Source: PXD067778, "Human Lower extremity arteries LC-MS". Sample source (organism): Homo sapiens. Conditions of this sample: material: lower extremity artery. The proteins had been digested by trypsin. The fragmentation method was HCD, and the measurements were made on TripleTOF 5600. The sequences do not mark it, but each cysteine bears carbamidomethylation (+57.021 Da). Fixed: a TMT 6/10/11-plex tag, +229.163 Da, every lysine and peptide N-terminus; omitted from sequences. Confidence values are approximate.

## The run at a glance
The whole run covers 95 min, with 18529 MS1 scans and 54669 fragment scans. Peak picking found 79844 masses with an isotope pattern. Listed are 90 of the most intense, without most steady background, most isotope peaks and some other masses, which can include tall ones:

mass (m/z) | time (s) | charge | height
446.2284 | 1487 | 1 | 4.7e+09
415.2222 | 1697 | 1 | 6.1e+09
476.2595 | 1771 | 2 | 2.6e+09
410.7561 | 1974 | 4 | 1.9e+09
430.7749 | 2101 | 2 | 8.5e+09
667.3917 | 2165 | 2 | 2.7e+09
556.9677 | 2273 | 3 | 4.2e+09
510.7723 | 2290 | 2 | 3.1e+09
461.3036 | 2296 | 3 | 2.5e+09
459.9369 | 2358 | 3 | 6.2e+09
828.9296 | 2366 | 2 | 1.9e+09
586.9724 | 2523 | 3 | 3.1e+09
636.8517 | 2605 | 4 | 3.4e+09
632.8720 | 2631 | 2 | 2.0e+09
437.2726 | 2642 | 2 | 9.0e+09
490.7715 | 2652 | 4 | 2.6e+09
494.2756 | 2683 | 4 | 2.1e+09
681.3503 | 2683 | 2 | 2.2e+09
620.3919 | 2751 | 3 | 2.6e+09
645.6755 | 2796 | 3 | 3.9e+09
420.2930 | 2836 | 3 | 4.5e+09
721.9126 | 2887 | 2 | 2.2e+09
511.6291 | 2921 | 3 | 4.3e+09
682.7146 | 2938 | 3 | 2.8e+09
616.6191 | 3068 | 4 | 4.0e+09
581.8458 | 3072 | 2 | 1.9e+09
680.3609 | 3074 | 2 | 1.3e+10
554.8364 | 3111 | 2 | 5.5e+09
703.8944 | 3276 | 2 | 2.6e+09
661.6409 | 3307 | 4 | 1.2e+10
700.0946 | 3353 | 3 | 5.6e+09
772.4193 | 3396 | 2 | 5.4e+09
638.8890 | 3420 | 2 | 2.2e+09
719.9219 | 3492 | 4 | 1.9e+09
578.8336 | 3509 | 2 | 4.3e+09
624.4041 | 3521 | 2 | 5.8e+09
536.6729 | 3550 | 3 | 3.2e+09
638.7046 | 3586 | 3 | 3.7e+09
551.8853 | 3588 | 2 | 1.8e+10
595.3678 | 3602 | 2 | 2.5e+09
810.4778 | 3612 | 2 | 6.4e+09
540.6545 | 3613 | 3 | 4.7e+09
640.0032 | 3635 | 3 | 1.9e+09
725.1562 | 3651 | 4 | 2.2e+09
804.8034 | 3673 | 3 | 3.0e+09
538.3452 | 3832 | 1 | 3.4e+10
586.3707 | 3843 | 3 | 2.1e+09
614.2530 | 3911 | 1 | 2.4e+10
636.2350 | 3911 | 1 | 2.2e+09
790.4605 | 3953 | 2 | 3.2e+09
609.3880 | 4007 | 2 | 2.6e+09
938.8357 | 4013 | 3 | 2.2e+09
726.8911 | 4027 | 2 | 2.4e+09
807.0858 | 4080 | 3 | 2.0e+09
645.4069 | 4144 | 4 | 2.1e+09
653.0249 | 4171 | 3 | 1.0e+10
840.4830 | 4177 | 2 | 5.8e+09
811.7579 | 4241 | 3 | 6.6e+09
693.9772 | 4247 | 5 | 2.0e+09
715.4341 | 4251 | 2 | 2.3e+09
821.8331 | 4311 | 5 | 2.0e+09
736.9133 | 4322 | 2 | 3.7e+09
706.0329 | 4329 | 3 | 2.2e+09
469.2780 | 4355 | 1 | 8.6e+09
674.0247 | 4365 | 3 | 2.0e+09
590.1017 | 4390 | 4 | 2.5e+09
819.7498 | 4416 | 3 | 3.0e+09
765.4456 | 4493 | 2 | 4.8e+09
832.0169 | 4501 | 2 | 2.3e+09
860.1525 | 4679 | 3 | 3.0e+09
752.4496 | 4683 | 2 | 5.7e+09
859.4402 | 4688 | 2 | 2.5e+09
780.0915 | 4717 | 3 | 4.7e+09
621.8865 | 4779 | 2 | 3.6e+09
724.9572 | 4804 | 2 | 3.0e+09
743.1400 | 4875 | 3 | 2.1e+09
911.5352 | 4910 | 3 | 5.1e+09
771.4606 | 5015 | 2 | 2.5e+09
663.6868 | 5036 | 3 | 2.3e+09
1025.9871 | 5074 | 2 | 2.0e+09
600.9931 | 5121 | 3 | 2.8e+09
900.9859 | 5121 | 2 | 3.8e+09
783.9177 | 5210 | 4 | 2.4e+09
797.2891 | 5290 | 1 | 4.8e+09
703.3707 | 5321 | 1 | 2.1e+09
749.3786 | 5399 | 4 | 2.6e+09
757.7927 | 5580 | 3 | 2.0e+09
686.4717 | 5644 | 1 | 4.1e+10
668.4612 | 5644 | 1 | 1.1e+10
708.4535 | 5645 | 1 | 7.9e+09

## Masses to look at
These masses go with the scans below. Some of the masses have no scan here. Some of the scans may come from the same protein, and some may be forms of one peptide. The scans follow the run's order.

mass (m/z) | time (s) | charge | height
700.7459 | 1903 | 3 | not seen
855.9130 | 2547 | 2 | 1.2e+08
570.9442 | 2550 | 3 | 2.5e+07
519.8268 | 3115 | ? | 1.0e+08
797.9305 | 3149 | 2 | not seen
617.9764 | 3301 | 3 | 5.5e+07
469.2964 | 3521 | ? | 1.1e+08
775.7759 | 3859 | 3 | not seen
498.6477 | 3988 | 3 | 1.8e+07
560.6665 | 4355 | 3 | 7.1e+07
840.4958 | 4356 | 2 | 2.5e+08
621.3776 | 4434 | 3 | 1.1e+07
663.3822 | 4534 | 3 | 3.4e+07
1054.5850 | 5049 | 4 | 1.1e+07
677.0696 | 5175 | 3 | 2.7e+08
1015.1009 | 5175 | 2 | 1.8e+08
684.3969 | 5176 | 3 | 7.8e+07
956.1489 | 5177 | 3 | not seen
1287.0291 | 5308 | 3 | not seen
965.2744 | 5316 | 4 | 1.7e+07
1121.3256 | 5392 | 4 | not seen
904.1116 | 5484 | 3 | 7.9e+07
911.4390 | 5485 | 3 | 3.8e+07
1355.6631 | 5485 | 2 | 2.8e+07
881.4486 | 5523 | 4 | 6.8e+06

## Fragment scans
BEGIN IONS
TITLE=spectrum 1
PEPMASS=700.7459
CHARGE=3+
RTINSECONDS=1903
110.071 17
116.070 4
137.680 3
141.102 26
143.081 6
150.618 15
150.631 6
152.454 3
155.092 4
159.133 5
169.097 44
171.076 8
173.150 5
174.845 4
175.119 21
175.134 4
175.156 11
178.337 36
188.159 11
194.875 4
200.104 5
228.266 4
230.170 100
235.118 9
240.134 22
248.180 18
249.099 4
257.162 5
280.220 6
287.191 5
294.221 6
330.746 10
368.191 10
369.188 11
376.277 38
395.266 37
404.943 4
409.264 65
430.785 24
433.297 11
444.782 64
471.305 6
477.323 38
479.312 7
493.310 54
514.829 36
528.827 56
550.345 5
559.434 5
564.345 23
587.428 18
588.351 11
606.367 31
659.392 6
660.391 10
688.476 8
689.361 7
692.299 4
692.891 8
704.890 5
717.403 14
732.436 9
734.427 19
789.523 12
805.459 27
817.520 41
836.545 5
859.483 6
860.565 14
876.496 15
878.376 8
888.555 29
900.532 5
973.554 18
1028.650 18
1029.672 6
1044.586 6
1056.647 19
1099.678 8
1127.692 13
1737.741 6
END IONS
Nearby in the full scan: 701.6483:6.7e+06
Identified fragments: y1 (376.277) | y2 (477.323) | y3 (606.367) | y4 (734.427) | y5 (805.459) | y6 (876.496) | y7 (973.554) | y8 (1044.586) | b1 (587.428) | b1^2+ (294.221) | b2 (688.476) | b3 (817.520) | b3^2+ (409.264) | b4 (888.555) | b4^2+ (444.782) | b5^2+ (493.310) | b6 (1056.647) | b6^2+ (528.827) | b7 (1127.692) | b7^2+ (564.345) | y3-H2O (588.351) | y4-NH3 (717.403) | y6-NH3 (859.483) | a1 (559.434) | a3 (789.523) | a4 (860.565) | a6 (1028.650) | int AP-CO (141.102) | int AA (143.081) | int AP (169.097) | int AQ (200.104) | int APA (240.134) | int PAAQ (368.191) | intact tag (230.170)
Call: KTEAPAAPAAQETK [0.99]

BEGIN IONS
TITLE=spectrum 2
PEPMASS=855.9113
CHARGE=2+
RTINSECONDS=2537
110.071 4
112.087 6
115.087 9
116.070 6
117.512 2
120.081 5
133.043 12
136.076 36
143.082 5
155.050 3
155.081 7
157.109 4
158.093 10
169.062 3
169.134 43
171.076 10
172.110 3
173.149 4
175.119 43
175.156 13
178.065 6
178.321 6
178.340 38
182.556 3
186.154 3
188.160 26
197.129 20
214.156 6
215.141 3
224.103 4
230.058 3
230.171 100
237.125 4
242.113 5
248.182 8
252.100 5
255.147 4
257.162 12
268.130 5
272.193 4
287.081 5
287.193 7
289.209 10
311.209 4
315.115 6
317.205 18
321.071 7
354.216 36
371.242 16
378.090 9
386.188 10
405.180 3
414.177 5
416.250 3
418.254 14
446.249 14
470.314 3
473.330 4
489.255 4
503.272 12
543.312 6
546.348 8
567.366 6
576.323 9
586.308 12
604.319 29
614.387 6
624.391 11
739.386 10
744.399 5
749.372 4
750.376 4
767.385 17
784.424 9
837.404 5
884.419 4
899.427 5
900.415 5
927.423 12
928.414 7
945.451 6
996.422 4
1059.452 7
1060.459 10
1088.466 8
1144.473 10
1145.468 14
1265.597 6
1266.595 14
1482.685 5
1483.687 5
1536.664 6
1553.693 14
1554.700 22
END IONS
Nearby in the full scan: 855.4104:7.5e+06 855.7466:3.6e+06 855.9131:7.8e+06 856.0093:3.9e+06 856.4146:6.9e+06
Identified fragments: y1 (175.119) | y3 (371.242) | y4 (470.314) | y5 (567.366) | y6 (624.391) | y7 (784.424) | y11 (1265.597) | b1 (317.205) | b2 (446.249) | b3 (503.272) | b4 (604.319) | b5 (767.385) | b6 (927.423) | b8 (1144.473) | y1-H2O (157.109) | y1-NH3 (158.093) | y2-NH3 (257.162) | y3-NH3 (354.216) | b4-H2O (586.308) | b5-H2O (749.372) | a1 (289.209) | a2 (418.254) | a4 (576.323) | a5 (739.386) | a6 (899.427) | int CGP (315.115) | imm(R-NH3) (112.087) | imm(C(cam)) (133.043) | imm(Y) (136.076) | intact tag (230.171)
Call: SEGTYCCGPVPVR [0.99]

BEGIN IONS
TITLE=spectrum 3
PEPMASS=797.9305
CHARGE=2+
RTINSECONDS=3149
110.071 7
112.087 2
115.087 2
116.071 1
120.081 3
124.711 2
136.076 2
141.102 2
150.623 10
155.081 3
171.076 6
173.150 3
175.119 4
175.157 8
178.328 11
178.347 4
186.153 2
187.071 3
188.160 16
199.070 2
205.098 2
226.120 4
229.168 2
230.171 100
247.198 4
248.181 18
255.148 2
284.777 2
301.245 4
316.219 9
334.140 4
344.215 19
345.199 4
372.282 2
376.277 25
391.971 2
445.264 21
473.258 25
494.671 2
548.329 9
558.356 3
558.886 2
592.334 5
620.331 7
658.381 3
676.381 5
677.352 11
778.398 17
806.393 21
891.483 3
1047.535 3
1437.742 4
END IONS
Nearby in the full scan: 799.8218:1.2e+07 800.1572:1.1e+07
Identified fragments: y1 (376.277) | y3 (548.329) | y4 (676.381) | b1 (344.215) | b2 (473.258) | b3 (620.331) | b4 (677.352) | b5 (806.393) | b7 (1047.535) | y4-H2O (658.381) | a1 (316.219) | a2 (445.264) | a3 (592.334) | a5 (778.398) | int EFG (334.140) | imm(F) (120.081) | intact tag (230.171)
Call: NEFGEIQGDK [0.99]

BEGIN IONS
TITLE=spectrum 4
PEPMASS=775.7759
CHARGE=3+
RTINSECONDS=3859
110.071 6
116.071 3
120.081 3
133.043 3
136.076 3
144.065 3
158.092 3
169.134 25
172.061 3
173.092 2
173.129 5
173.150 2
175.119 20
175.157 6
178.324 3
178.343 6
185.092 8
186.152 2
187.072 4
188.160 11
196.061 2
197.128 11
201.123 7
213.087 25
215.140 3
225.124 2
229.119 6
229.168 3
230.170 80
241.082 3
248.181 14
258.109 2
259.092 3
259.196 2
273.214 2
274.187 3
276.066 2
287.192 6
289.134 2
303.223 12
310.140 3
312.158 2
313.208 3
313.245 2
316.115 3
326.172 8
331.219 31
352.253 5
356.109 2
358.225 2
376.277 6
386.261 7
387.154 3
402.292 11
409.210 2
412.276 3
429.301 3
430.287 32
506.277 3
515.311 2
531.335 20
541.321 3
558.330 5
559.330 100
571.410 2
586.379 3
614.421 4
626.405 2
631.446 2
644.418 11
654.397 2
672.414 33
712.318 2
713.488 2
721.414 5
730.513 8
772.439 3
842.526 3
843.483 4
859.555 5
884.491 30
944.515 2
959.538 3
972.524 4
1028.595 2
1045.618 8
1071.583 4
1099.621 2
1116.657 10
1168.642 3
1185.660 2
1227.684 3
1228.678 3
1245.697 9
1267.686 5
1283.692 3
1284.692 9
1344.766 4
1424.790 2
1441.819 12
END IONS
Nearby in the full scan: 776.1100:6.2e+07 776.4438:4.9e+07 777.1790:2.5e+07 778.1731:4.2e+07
Identified fragments: y1 (175.119) | y2 (274.187) | y3 (631.446) | y4 (730.513) | y5 (859.555) | y7 (1045.618) | y8 (1116.657) | y9 (1245.697) | y10 (1344.766) | y11 (1441.819) | y11^2+ (721.414) | b1 (331.219) | b2 (430.287) | b3 (559.330) | b4 (672.414) | b6 (884.491) | y1-NH3 (158.092) | y3-NH3 (614.421) | y4-NH3 (713.488) | y5-NH3 (842.526) | y7-NH3 (1028.595) | y8-NH3 (1099.621) | y9-H2O (1227.684) | y9-NH3 (1228.678) | y11-NH3 (1424.790) | b2-H2O (412.276) | b3-H2O (541.321) | b4-H2O (654.397) | a1 (303.223) | a2 (402.292) | a3 (531.335) | a4 (644.418) | int PV-CO (169.134) | int PD-CO (185.092) | int GE (187.072) | int PV (197.128) | int VE-CO (201.123) | int PD (213.087) | int VE (229.119) | int EE-H2O (241.082) | int EAG (258.109) | int EE (259.092) | int PDP (310.140) | int GEE (316.115) | int IPD (326.172) | int EAGE (387.154) | int PDPV (409.210) | int EVK (586.379) | intact tag (230.170)
Call: TVEIPDPVEAGEEVKVR [0.99]

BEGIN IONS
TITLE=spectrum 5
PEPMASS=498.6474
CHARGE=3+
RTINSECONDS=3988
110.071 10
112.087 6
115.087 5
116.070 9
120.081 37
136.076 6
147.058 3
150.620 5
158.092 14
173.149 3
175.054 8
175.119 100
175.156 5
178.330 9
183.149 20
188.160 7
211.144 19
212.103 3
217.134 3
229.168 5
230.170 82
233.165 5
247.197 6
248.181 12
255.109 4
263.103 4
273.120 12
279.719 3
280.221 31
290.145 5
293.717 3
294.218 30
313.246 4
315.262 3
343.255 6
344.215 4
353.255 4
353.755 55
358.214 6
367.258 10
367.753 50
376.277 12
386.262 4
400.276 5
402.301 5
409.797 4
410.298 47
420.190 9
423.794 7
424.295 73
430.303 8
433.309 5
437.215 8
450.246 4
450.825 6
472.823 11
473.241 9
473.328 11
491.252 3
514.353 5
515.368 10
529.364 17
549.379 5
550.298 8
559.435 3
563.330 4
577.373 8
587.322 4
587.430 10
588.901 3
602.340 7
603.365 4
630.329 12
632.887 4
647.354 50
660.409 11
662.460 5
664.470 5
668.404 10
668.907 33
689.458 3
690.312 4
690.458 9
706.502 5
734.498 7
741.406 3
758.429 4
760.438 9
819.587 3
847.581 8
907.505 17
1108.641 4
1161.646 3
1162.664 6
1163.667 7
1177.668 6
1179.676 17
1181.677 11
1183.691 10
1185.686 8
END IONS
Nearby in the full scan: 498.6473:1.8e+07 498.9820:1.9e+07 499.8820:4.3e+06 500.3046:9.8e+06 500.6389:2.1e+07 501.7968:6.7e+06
Identified fragments: y1 (175.119) | y2 (290.145) | y3 (437.215) | y4 (550.298) | y5 (647.354) | y6 (760.438) | y7 (907.505) | b1 (587.430) | b1^2+ (294.218) | b2 (734.498) | b2^2+ (367.753) | b3 (847.581) | b3^2+ (424.295) | b4^2+ (472.823) | b5^2+ (529.364) | b7^2+ (660.409) | y1-NH3 (158.092) | y2-NH3 (273.120) | y3-NH3 (420.190) | y5-NH3 (630.329) | a1 (559.435) | a2 (706.502) | a3 (819.587) | int LP-CO (183.149) | int LP (211.144) | int FD (263.103) | int FLP (358.214) | int PLFD (473.241) | imm(R-NH3) (112.087) | imm(F) (120.081) | intact tag (230.170) | b4^2+ M+1 (473.328)
Call: KFLPLFDR [0.99]

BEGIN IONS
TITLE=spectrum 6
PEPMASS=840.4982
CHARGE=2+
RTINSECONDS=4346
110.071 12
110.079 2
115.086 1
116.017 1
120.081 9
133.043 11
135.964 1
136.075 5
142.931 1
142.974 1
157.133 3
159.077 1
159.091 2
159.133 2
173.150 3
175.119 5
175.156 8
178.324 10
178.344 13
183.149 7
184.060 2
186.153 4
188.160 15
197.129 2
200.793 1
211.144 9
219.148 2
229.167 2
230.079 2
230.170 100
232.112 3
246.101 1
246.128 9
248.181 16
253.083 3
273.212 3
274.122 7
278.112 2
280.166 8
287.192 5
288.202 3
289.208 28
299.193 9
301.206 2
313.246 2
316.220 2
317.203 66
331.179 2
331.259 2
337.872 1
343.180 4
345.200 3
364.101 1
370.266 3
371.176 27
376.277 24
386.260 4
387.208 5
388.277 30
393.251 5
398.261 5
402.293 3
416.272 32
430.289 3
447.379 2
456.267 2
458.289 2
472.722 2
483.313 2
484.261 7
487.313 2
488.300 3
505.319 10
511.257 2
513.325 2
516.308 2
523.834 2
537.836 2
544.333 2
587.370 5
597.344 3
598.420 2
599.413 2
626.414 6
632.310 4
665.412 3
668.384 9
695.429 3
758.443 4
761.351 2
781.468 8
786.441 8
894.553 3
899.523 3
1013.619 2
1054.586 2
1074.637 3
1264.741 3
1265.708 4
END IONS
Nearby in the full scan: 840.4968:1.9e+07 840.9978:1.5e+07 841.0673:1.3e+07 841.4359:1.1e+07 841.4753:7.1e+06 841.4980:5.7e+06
Identified fragments: y1 (376.277) | y2 (505.319) | y3 (668.384) | y4 (781.468) | y5 (894.553) | y6 (1054.586) | b1 (317.203) | b2 (416.272) | b3 (513.325) | b4 (626.414) | b5 (786.441) | b6 (899.523) | y2-H2O (487.313) | b2-H2O (398.261) | a1 (289.208) | a2 (388.277) | a5 (758.443) | int PLC (371.176) | int LCI (387.208) | int PLCI (484.261) | int PLCIL (597.344) | imm(C(cam)) (133.043) | imm(Y) (136.075) | intact tag (230.170)
Call: SVPLCILYEK [0.99]

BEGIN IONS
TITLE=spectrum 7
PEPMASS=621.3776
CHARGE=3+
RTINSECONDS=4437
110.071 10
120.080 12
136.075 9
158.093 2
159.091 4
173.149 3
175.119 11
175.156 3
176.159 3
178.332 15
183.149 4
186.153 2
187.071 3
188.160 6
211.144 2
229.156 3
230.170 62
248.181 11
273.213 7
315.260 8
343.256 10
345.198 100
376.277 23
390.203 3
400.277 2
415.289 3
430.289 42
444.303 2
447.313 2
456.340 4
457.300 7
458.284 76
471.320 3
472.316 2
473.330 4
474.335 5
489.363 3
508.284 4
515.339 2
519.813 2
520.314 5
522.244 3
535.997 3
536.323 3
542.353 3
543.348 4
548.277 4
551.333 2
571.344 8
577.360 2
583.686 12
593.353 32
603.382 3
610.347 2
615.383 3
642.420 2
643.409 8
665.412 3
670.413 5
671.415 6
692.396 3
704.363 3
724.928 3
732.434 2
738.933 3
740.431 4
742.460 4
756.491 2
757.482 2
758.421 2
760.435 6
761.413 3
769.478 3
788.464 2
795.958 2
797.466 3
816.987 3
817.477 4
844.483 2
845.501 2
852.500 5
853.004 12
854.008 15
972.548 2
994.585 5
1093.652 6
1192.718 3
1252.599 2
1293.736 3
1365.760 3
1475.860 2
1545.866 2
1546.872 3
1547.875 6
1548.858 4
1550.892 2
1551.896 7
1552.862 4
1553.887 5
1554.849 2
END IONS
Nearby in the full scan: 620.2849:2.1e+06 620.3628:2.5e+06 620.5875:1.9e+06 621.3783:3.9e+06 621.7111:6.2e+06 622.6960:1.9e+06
Identified fragments: y2 (229.156) | y7 (994.585) | y8 (1093.652) | y9 (1192.718) | y13^2+ (760.435) | b1 (343.256) | b2 (400.277) | b3 (457.300) | b4 (571.344) | b5 (670.413) | b6 (769.478) | b12^2+ (817.477) | y2-H2O (211.144) | a1 (315.260) | a4 (543.348) | a5 (642.420) | parent-H2O^3+ (615.383) | intact tag (230.170)
Call: LGGNVVVSLEGKPL + a sodium ion in place of a proton (+21.982 Da) (site open) [0.40]; something else [0.60]

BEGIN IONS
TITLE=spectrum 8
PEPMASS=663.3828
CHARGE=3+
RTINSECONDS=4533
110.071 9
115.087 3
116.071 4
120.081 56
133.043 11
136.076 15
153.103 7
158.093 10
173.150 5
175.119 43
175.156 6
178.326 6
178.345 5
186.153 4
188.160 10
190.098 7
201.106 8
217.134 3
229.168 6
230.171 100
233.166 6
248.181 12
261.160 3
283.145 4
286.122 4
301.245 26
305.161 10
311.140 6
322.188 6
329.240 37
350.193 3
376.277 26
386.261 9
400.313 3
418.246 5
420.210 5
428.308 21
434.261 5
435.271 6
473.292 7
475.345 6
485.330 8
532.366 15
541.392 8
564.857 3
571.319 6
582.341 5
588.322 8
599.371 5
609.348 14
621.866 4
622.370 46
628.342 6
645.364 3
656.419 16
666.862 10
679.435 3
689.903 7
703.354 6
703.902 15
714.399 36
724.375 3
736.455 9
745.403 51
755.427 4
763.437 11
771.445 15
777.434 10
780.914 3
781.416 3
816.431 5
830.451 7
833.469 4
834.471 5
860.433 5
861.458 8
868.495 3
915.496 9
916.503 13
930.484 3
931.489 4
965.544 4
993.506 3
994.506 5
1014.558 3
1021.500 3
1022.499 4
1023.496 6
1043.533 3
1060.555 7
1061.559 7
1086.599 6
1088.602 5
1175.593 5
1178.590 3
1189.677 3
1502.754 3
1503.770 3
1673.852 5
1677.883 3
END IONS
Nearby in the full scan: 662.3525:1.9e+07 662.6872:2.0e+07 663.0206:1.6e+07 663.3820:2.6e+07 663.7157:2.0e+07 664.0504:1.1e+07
Identified fragments: y1 (175.119) | y2 (322.188) | y3 (435.271) | y4 (582.341) | y5 (745.403) | y6 (860.433) | y7^2+ (609.348) | y8^2+ (666.862) | y9^2+ (724.375) | y10^2+ (780.914) | y11^2+ (830.451) | b1 (329.240) | b2 (428.308) | b3 (541.392) | b4 (656.419) | b5 (771.445) | b6^2+ (564.857) | b7^2+ (622.370) | b8^2+ (703.902) | b9^2+ (777.434) | y1-NH3 (158.093) | y2-NH3 (305.161) | y3-NH3 (418.246) | a1 (301.245) | a2 (400.313) | int FL-CO (233.166) | int FL (261.160) | int YF-CO (283.145) | int YF (311.140) | int DK (473.292) | int DDK (588.322) | imm(F) (120.081) | imm(Y) (136.076) | intact tag (230.171) | y10^2+ M+1 (781.416)
Call: VVLDDKDYFLFR [0.99]
Further peaks fit a co-eluting peptide: VGVNDFCPMGFGVK, 3+, precursor 662.35. Ions: y1 (376.277) | b2 (386.261) | y2 (475.345) | b3 (485.330) | y3 (532.366) | b4 (599.371) | y4 (679.435) | b5 (714.399) | y5 (736.455) | b7 (1021.500)

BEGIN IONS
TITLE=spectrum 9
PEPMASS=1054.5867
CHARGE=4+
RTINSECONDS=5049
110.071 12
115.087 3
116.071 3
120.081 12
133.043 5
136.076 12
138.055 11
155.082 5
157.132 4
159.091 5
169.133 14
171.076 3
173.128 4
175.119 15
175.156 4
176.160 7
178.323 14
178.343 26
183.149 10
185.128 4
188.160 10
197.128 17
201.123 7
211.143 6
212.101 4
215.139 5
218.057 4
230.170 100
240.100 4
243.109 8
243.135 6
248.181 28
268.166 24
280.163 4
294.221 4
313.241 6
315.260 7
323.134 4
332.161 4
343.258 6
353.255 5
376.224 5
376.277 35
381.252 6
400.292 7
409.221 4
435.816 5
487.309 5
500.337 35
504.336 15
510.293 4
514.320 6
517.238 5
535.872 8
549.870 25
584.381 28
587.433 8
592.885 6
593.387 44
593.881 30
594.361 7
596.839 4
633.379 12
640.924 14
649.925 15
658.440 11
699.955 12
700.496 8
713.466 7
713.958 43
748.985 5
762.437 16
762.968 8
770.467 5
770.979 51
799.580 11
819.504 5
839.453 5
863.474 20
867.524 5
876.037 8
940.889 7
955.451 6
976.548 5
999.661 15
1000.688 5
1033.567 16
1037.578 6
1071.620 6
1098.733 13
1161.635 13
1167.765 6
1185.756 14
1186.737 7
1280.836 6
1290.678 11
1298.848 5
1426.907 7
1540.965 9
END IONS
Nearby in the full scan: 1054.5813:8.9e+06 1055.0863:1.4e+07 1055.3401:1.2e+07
Identified fragments: y1 (376.277) | y2 (504.336) | y3 (633.379) | y5 (863.474) | y6 (976.548) | y7 (1033.567) | y9 (1161.635) | y10 (1290.678) | b1 (587.433) | b1^2+ (294.221) | b3 (799.580) | b3^2+ (400.292) | b4^2+ (435.816) | b5 (999.661) | b5^2+ (500.337) | b6 (1098.733) | b6^2+ (549.870) | b7 (1185.756) | b7^2+ (593.387) | b8 (1298.848) | b8^2+ (649.925) | b9 (1426.907) | b9^2+ (713.958) | b10 (1540.965) | b10^2+ (770.979) | b11^2+ (819.504) | b12^2+ (876.037) | y2-NH3 (487.309) | b7-H2O (1167.765) | b7-H2O^2+ (584.381) | b8-H2O (1280.836) | b8-H2O^2+ (640.924) | b12-NH3^2+ (867.524) | int AL-CO (157.132) | int PV-CO (169.133) | int SL-CO (173.128) | int PL-CO (183.149) | int AL (185.128) | int PV (197.128) | int SL (201.123) | int PL (211.143) | int LT (215.139) | int QN (243.109) | int LE (243.135) | int PVA (268.166) | int LPVA (381.252) | int PVALE (510.293) | imm(F) (120.081) | imm(C(cam)) (133.043) | intact tag (230.170)
Call: KLVAEVSLQNPLPVALEGCTFTVEGAGLTEEQK [0.99]

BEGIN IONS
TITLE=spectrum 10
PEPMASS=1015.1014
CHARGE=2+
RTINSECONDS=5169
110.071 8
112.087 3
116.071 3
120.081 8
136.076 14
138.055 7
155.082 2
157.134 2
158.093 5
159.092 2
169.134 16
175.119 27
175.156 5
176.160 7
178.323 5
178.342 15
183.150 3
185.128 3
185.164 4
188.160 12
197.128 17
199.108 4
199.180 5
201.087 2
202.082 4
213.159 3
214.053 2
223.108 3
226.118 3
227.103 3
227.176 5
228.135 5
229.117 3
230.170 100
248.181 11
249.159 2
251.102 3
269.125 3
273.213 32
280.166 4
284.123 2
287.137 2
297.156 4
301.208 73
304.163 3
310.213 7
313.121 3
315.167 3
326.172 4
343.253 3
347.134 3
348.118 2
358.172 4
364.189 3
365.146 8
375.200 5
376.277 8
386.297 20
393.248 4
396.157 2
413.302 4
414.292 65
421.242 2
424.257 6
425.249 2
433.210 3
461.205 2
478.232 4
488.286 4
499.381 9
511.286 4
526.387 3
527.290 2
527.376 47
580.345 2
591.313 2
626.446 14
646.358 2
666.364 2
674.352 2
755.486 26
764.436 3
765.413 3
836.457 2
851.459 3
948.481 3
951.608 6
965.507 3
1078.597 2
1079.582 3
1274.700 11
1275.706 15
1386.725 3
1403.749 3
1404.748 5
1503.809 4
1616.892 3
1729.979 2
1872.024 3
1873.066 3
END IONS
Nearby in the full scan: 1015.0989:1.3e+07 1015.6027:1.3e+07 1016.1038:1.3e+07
Identified fragments: y1 (175.119) | y2 (304.163) | y3 (375.200) | y4 (488.286) | y6 (764.436) | y7 (851.459) | y8 (965.507) | y9 (1078.597) | y11 (1274.700) | y12 (1403.749) | b1 (301.208) | b2 (414.292) | b3 (527.376) | b4 (626.446) | b5 (755.486) | b7 (951.608) | y1-NH3 (158.093) | y2-NH3 (287.137) | y3-NH3 (358.172) | y8-NH3 (948.481) | y12-NH3 (1386.725) | a1 (273.213) | a2 (386.297) | a3 (499.381) | int LA-CO (157.134) | int PV-CO (169.134) | int LA (185.128) | int LV-CO (185.164) | int PV (197.128) | int EP-CO (199.108) | int LL-CO (199.180) | int AE (201.087) | int NS (202.082) | int LV (213.159) | int SY-CO (223.108) | int EP (227.103) | int LL (227.176) | int IN (228.135) | int VE (229.117) | int SY (251.102) | int INS-H2O (297.156) | int PVI (310.213) | int INS (315.167) | int VEP (326.172) | int NSY-H2O (347.134) | int SYL (364.189) | int NSY (365.146) | int PVIN (424.257) | int INSY (478.232) | int PVINS (511.286) | int PVINSY (674.352) | imm(R-NH3) (112.087) | imm(Y) (136.076) | intact tag (230.170) | y11 M+1 (1275.706)
Call: ALLVEPVINSYLLAER [0.99]

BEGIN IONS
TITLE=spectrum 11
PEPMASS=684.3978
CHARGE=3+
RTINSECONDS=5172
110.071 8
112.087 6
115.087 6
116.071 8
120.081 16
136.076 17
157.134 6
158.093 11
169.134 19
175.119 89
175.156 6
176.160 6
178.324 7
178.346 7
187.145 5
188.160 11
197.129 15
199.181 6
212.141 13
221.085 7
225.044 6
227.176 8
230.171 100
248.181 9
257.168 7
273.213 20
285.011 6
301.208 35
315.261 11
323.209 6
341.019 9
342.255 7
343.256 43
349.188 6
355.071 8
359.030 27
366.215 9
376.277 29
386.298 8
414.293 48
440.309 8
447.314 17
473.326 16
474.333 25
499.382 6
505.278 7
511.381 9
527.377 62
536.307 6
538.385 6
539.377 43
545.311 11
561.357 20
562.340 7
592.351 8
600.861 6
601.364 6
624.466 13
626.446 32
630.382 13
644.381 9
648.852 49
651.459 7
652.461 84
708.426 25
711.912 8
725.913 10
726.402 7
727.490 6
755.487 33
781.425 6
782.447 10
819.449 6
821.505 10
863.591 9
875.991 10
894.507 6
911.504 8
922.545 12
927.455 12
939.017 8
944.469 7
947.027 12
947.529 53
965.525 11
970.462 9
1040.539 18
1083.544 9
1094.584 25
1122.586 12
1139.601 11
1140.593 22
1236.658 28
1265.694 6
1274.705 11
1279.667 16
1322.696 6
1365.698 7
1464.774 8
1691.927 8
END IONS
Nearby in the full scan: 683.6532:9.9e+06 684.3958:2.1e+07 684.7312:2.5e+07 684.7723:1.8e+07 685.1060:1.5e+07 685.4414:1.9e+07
Identified fragments: y1 (175.119) | y5 (601.364) | y11 (1274.705) | y14^2+ (819.449) | y15^2+ (875.991) | b1 (301.208) | b2 (414.293) | b3 (527.377) | b4 (626.446) | y1-NH3 (158.093) | a1 (273.213) | a2 (386.298) | a3 (499.382) | imm(R-NH3) (112.087) | imm(Y) (136.076) | intact tag (230.171)
Call: ALLVEPVINSYLLAER plus a sodium ion in place of a proton (+21.982 Da), site not determined [0.40]; something else [0.60]

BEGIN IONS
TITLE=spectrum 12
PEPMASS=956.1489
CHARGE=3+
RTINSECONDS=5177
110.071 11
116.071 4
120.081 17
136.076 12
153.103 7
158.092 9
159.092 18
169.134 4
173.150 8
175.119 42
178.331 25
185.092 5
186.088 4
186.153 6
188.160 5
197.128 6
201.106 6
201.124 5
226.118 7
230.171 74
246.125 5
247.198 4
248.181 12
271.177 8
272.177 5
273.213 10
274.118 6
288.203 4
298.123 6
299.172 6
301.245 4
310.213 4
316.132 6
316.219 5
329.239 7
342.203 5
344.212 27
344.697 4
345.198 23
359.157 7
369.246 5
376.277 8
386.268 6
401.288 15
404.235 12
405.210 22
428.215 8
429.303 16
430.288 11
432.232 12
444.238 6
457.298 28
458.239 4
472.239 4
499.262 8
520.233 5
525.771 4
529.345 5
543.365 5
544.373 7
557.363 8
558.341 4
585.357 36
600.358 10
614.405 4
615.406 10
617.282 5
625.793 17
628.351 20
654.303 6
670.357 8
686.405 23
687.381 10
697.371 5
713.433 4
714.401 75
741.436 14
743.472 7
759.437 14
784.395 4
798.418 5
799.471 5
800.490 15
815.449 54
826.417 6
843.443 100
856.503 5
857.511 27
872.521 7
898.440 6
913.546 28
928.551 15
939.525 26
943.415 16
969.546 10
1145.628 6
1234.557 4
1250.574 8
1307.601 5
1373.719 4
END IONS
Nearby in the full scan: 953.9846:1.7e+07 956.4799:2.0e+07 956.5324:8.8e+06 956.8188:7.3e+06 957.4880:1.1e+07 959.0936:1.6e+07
Identified fragments: y1 (175.119) | y2 (288.203) | y3 (401.288) | y7 (759.437) | y8 (872.521) | y10 (1145.628) | y12 (1373.719) | b1 (386.268) | b3 (687.381) | b5^2+ (458.239) | b8 (1250.574) | b8^2+ (625.793) | b9 (1307.601) | b9^2+ (654.303) | y1-NH3 (158.092) | y2-NH3 (271.177) | y7-H2O (741.436) | b3-NH3 (670.357) | b4-NH3 (784.395) | b5-NH3 (898.440) | b8-NH3^2+ (617.282) | imm(Y) (136.076) | imm(W) (159.092) | intact tag (230.171)
Call: RWDNNYGDGVSPMSWIGSVDILR [0.99]

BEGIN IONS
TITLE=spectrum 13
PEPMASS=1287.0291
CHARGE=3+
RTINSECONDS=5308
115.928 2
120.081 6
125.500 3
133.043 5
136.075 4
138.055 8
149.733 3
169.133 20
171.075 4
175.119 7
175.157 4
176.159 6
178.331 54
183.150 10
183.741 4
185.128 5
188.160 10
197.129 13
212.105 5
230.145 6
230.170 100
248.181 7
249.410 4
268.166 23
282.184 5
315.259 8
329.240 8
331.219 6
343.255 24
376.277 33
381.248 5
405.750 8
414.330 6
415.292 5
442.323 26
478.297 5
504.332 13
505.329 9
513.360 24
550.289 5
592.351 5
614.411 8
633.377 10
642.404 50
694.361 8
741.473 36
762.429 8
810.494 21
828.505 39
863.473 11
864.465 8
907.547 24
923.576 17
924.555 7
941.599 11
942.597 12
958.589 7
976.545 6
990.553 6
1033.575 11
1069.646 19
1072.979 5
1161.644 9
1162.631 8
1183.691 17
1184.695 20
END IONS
Identified fragments: y1 (376.277) | y2 (504.332) | y3 (633.377) | y4 (762.429) | y5 (863.473) | y6 (976.545) | y7 (1033.575) | y9 (1161.644) | b1 (343.255) | b2 (442.323) | b3 (513.360) | b4 (642.404) | b5 (741.473) | b6 (828.505) | b7 (941.599) | b8 (1069.646) | b9 (1183.691) | b6-H2O (810.494) | b7-H2O (923.576) | a1 (315.259) | a2 (414.330) | a4 (614.411) | int PV-CO (169.133) | int AL (185.128) | int PV (197.129) | int NP (212.105) | int PVA (268.166) | int LPVA (381.248) | imm(F) (120.081) | imm(C(cam)) (133.043) | intact tag (230.170) | b7 M+1 (942.597) | b9 M+1 (1184.695)
Call: LVAEVSLQNPLPVALEGCTFTVEGAGLTEEQK with an M+1 precursor [0.99]

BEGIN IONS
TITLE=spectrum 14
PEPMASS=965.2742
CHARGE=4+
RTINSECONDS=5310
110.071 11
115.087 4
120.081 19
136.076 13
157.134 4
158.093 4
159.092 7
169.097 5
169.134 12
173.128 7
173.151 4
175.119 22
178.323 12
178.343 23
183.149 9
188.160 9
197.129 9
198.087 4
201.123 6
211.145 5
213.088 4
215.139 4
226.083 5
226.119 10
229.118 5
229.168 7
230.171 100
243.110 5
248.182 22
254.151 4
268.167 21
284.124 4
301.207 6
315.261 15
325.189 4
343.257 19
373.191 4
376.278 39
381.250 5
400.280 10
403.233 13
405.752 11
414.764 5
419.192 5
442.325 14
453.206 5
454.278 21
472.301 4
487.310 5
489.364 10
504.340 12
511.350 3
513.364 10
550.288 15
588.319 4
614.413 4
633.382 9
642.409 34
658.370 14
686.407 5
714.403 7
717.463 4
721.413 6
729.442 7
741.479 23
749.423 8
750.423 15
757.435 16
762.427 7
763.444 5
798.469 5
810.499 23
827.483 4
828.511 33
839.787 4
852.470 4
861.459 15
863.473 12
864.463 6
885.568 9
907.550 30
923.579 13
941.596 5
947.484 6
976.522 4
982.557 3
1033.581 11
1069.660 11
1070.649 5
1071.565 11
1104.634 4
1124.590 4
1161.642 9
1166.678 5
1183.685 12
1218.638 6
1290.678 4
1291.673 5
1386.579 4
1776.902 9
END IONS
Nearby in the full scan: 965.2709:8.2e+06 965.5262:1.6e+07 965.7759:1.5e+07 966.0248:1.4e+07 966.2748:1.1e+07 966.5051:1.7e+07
Compared with scan 9, the neutral mass is about 357.25 Da lighter. Shared peaks include scan 9's y1, y2, y3, y5, y7, y9 and y10. Shifted by that mass: scan 9's b3 to 442.325 (b2 here), b5 to 642.409 (b4 here), b6 to 741.479 (b5 here), b7 to 828.511 (b6 here), b8 to 941.596 (b7 here).
Identified fragments: y1 (376.278) | y2 (504.340) | y3 (633.382) | y4 (762.427) | y5 (863.473) | y7 (1033.581) | y9 (1161.642) | y10 (1290.678) | b1 (343.257) | b2 (442.325) | b3 (513.364) | b4 (642.409) | b5 (741.479) | b6 (828.511) | b7 (941.596) | b8 (1069.660) | y2-NH3 (487.310) | y14-NH3^2+ (861.459) | b6-H2O (810.499) | b7-H2O (923.579) | b9-NH3 (1166.678) | a1 (315.261) | a4 (614.413) | int PVA (268.167) | int NPL (325.189) | int LPVA (381.250) | imm(F) (120.081) | intact tag (230.171) | y10 M+1 (1291.673)
Call: LVAEVSLQNPLPVALEGCTFTVEGAGLTEEQK [0.99]

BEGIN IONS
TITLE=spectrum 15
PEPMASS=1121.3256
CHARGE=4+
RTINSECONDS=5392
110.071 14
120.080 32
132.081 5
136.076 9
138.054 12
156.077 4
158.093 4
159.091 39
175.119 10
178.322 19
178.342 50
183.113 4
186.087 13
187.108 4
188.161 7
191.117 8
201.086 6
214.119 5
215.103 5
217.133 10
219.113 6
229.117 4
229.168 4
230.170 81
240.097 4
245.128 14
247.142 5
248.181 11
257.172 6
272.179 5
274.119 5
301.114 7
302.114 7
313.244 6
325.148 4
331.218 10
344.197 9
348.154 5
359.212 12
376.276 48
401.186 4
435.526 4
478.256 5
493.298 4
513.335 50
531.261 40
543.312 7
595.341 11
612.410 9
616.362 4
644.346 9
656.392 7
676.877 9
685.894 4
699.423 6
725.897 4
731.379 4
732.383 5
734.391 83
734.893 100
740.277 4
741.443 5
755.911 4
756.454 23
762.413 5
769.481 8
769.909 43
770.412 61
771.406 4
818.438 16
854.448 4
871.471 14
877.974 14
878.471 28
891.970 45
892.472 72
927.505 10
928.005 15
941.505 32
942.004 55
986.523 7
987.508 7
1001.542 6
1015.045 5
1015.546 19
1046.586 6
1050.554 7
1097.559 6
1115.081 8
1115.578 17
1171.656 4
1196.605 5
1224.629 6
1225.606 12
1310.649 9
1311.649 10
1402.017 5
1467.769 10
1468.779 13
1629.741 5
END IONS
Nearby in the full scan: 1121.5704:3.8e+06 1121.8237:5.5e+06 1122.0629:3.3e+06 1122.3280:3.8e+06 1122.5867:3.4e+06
Identified fragments: y1 (376.276) | y2 (513.335) | y2^2+ (257.172) | y3 (612.410) | y5 (756.454) | y6 (871.471) | y7 (986.523) | y11^2+ (771.406) | b1 (359.212) | b3 (531.261) | b4 (644.346) | b5 (731.379) | b7^2+ (595.341) | b8^2+ (676.877) | b9 (1467.769) | b9^2+ (734.391) | b10^2+ (769.909) | b11^2+ (818.438) | b12^2+ (891.970) | b13^2+ (941.505) | b14^2+ (1015.045) | b15^2+ (1050.554) | b16^2+ (1115.081) | y6-NH3 (854.448) | y8-NH3 (1097.559) | y9-H2O (1224.629) | y9-NH3 (1225.606) | b7-H2O (1171.656) | a1 (331.218) | int NA-CO (158.093) | int NA (186.087) | int SV (187.108) | int FA-CO (191.117) | int AE (201.086) | int VN (214.119) | int DV (215.103) | int PF-CO (217.133) | int FA (219.113) | int DL (229.117) | int PF (245.128) | int FV (247.142) | int DW-CO (274.119) | int NAD (301.114) | int DW (302.114) | int PFV (344.197) | int FAE (348.154) | imm(H) (110.071) | imm(F) (120.080) | imm(Y) (136.076) | imm(W) (159.091) | intact tag (230.170) | b9^2+ M+1 (734.893) | b10^2+ M+1 (770.412) | b12^2+ M+1 (892.472) | b13^2+ M+1 (942.004) | b16^2+ M+1 (1115.578) | b9 M+1 (1468.779)
Call: EGDLSTKYDAPFVFAEVNADVVDWIQQDDGSVHK [0.99]

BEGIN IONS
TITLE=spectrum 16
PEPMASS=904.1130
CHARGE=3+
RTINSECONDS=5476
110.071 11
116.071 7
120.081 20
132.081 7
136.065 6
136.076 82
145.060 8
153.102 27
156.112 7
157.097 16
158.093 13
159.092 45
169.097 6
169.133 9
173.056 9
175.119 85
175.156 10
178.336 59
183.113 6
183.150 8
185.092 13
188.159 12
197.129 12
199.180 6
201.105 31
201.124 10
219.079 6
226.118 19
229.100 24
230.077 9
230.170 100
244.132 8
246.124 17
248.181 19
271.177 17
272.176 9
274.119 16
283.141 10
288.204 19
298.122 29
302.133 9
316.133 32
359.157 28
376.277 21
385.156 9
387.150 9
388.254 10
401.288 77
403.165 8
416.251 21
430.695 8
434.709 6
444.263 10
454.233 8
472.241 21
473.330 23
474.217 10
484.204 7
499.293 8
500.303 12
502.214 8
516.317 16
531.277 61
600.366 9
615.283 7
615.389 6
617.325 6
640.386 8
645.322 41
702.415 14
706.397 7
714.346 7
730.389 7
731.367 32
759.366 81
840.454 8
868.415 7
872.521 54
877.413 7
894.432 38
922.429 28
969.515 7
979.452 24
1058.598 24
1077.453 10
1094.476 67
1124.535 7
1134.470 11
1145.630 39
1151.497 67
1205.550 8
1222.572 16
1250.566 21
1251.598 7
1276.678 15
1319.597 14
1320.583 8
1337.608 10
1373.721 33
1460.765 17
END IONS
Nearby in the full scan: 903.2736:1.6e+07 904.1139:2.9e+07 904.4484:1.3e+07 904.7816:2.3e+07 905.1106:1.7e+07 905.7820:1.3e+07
Compared with scan 12, the neutral mass is about 156.11 Da lighter. The peaks in common include that scan's y1, y2, y3, y8, y10 and y12. Moved by the same mass: scan 12's b3 to 531.277 (b2 here), b8 to 1094.476 (b7 here), b9 to 1151.497 (b8 here).
Identified fragments: y1 (175.119) | y2 (288.204) | y3 (401.288) | y4 (516.317) | y5 (615.389) | y6 (702.415) | y8 (872.521) | y9 (1058.598) | y10 (1145.630) | y11 (1276.678) | y12 (1373.721) | y13 (1460.765) | b1 (416.251) | b2 (531.277) | b3 (645.322) | b4 (759.366) | b5 (922.429) | b6 (979.452) | b7 (1094.476) | b8 (1151.497) | b9 (1250.566) | b10 (1337.608) | y1-NH3 (158.093) | y2-NH3 (271.177) | y4-NH3 (499.293) | b7-NH3 (1077.453) | b8-NH3 (1134.470) | b10-H2O (1319.597) | b10-NH3 (1320.583) | a1 (388.254) | a3 (617.325) | a4 (731.367) | a5 (894.432) | a9 (1222.572) | int GS (145.060) | int GV (157.097) | int GD (173.056) | int SP (185.092) | int PM-CO (201.105) | int MS (219.079) | int GVS-H2O (226.118) | int PM (229.100) | int DN (230.077) | int GVS (244.132) | int SW-CO (246.124) | int SW (274.119) | int SPM-H2O (298.122) | int SVD (302.133) | int SPM (316.133) | int DGVS (359.157) | int SPMS (403.165) | int PMSW (502.214) | imm(Y) (136.076) | imm(W) (159.092) | intact tag (230.170)
Call: WDNNYGDGVSPMSWIGSVDILR [0.99]

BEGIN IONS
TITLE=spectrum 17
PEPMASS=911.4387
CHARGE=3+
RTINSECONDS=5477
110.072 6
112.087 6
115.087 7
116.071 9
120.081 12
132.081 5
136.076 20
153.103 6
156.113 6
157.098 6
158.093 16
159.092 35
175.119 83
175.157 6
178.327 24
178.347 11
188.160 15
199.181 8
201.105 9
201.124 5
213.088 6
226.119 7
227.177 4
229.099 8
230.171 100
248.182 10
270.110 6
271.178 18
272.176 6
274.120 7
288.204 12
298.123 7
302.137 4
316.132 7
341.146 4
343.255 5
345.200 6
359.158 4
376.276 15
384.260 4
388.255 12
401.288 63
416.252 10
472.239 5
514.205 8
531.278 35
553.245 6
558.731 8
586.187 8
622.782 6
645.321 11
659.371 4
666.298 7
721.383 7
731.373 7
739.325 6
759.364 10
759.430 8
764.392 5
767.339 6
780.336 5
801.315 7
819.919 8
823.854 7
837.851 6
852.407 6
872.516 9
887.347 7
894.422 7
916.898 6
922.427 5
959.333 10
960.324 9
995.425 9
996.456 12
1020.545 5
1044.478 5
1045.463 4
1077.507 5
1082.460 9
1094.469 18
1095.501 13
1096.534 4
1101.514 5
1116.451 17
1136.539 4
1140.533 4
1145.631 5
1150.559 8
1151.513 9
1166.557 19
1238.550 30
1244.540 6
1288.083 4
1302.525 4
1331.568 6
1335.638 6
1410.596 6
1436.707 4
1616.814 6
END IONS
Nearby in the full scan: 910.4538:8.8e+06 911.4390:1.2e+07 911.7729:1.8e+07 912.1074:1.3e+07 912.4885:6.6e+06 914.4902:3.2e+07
Identified fragments: no ion series assigned
Call: unassigned

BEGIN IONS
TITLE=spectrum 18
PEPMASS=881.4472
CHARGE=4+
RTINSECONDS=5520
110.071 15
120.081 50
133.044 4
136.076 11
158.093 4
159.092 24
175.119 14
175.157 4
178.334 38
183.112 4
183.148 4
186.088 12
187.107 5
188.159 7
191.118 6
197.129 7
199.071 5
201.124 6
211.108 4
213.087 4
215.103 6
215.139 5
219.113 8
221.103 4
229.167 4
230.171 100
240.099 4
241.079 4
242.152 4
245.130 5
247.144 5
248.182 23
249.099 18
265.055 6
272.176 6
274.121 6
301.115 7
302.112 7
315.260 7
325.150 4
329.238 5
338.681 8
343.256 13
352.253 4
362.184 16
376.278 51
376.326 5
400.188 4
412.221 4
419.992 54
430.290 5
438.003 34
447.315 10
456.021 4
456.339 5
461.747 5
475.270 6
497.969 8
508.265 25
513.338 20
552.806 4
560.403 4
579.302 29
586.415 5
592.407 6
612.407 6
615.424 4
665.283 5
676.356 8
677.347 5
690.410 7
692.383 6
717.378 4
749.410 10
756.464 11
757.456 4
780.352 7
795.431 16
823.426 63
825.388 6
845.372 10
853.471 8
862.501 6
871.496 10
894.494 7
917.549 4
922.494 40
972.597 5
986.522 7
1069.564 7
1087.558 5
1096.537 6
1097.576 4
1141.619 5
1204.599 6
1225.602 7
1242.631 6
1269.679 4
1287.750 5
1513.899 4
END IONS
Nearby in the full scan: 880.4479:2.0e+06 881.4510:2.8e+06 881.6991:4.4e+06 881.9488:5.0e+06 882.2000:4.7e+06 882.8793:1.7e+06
Compared with scan 15, the neutral mass is about 959.51 Da lighter. Shared peaks include scan 15's y1, y2, y3, y5 and y7. Shifted by that mass: that scan's b9 to 508.265 (b2 here).
Identified fragments: y1 (376.278) | y2 (513.338) | y3 (612.407) | y5 (756.464) | y6 (871.496) | y7 (986.522) | y9 (1242.631) | b2 (508.265) | b3 (579.302) | b4 (676.356) | b5 (823.426) | b6 (922.494) | b7 (1069.564) | y6-H2O (853.471) | y9-NH3 (1225.602) | a5 (795.431) | a6 (894.494) | int NAD (301.115) | int VNAD (400.188) | imm(H) (110.071) | imm(F) (120.081) | imm(Y) (136.076) | imm(W) (159.092) | intact tag (230.171)
Call: YDAPFVFAEVNADVVDWIQQDDGSVHK [0.99]

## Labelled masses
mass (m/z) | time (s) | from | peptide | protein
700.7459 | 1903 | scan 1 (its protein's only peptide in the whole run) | KTEAPAAPAAQETK | BASP1 (rests on one peptide)
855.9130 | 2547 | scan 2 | SEGTYCCGPVPVR | TGM2
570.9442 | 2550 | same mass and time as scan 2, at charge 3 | SEGTYCCGPVPVR | TGM2
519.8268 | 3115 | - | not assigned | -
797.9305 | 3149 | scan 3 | NEFGEIQGDK | TGM2
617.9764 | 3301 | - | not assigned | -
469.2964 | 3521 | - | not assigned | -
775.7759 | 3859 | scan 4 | TVEIPDPVEAGEEVKVR | TGM2
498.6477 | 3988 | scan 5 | KFLPLFDR | HSPE1
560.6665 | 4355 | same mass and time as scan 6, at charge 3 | SVPLCILYEK | TGM2
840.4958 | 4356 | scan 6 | SVPLCILYEK | TGM2
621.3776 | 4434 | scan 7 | LGGNVVVSLEGKPL, carrying a sodium ion in place of a proton (+21.982 Da) at an undetermined site (only a guess) | CFL2, if the peptide is right
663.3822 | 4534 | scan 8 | VVLDDKDYFLFR | HSPE1
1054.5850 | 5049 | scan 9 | KLVAEVSLQNPLPVALEGCTFTVEGAGLTEEQK | TGM2
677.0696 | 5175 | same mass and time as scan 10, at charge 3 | ALLVEPVINSYLLAER | TGM2
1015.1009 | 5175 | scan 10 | ALLVEPVINSYLLAER | TGM2
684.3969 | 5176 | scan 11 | ALLVEPVINSYLLAER, carrying a sodium ion in place of a proton (+21.982 Da) at an undetermined site (only a guess) | TGM2, if the peptide is right
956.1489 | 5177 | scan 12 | RWDNNYGDGVSPMSWIGSVDILR | TGM2
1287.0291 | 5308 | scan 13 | LVAEVSLQNPLPVALEGCTFTVEGAGLTEEQK with an M+1 precursor | TGM2
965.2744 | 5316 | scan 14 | LVAEVSLQNPLPVALEGCTFTVEGAGLTEEQK | TGM2
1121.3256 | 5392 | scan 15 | EGDLSTKYDAPFVFAEVNADVVDWIQQDDGSVHK | TGM2
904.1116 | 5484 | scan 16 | WDNNYGDGVSPMSWIGSVDILR | TGM2
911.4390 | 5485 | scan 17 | not assigned | -
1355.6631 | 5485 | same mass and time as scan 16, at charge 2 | WDNNYGDGVSPMSWIGSVDILR | TGM2
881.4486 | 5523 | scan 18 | YDAPFVFAEVNADVVDWIQQDDGSVHK | TGM2

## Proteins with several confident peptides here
- Scans 2, 3, 4, 6, 9, 10, 12, 13, 14, 15, 16 and 18: 11 peptides of Protein-glutamine gamma-glutamyltransferase 2 (TGM2, P21980). These scans cover residues 240-262, 318-327, 365-377, 381-414, 541-550, 565-580 and 602-651 of its 687 residues. Scan 11 may belong here too.
- Scans 5 and 8: 2 peptides of 10 kDa heat shock protein, mitochondrial (HSPE1, P61604). These scans cover residues 8-15 and 81-92 of its 102 residues.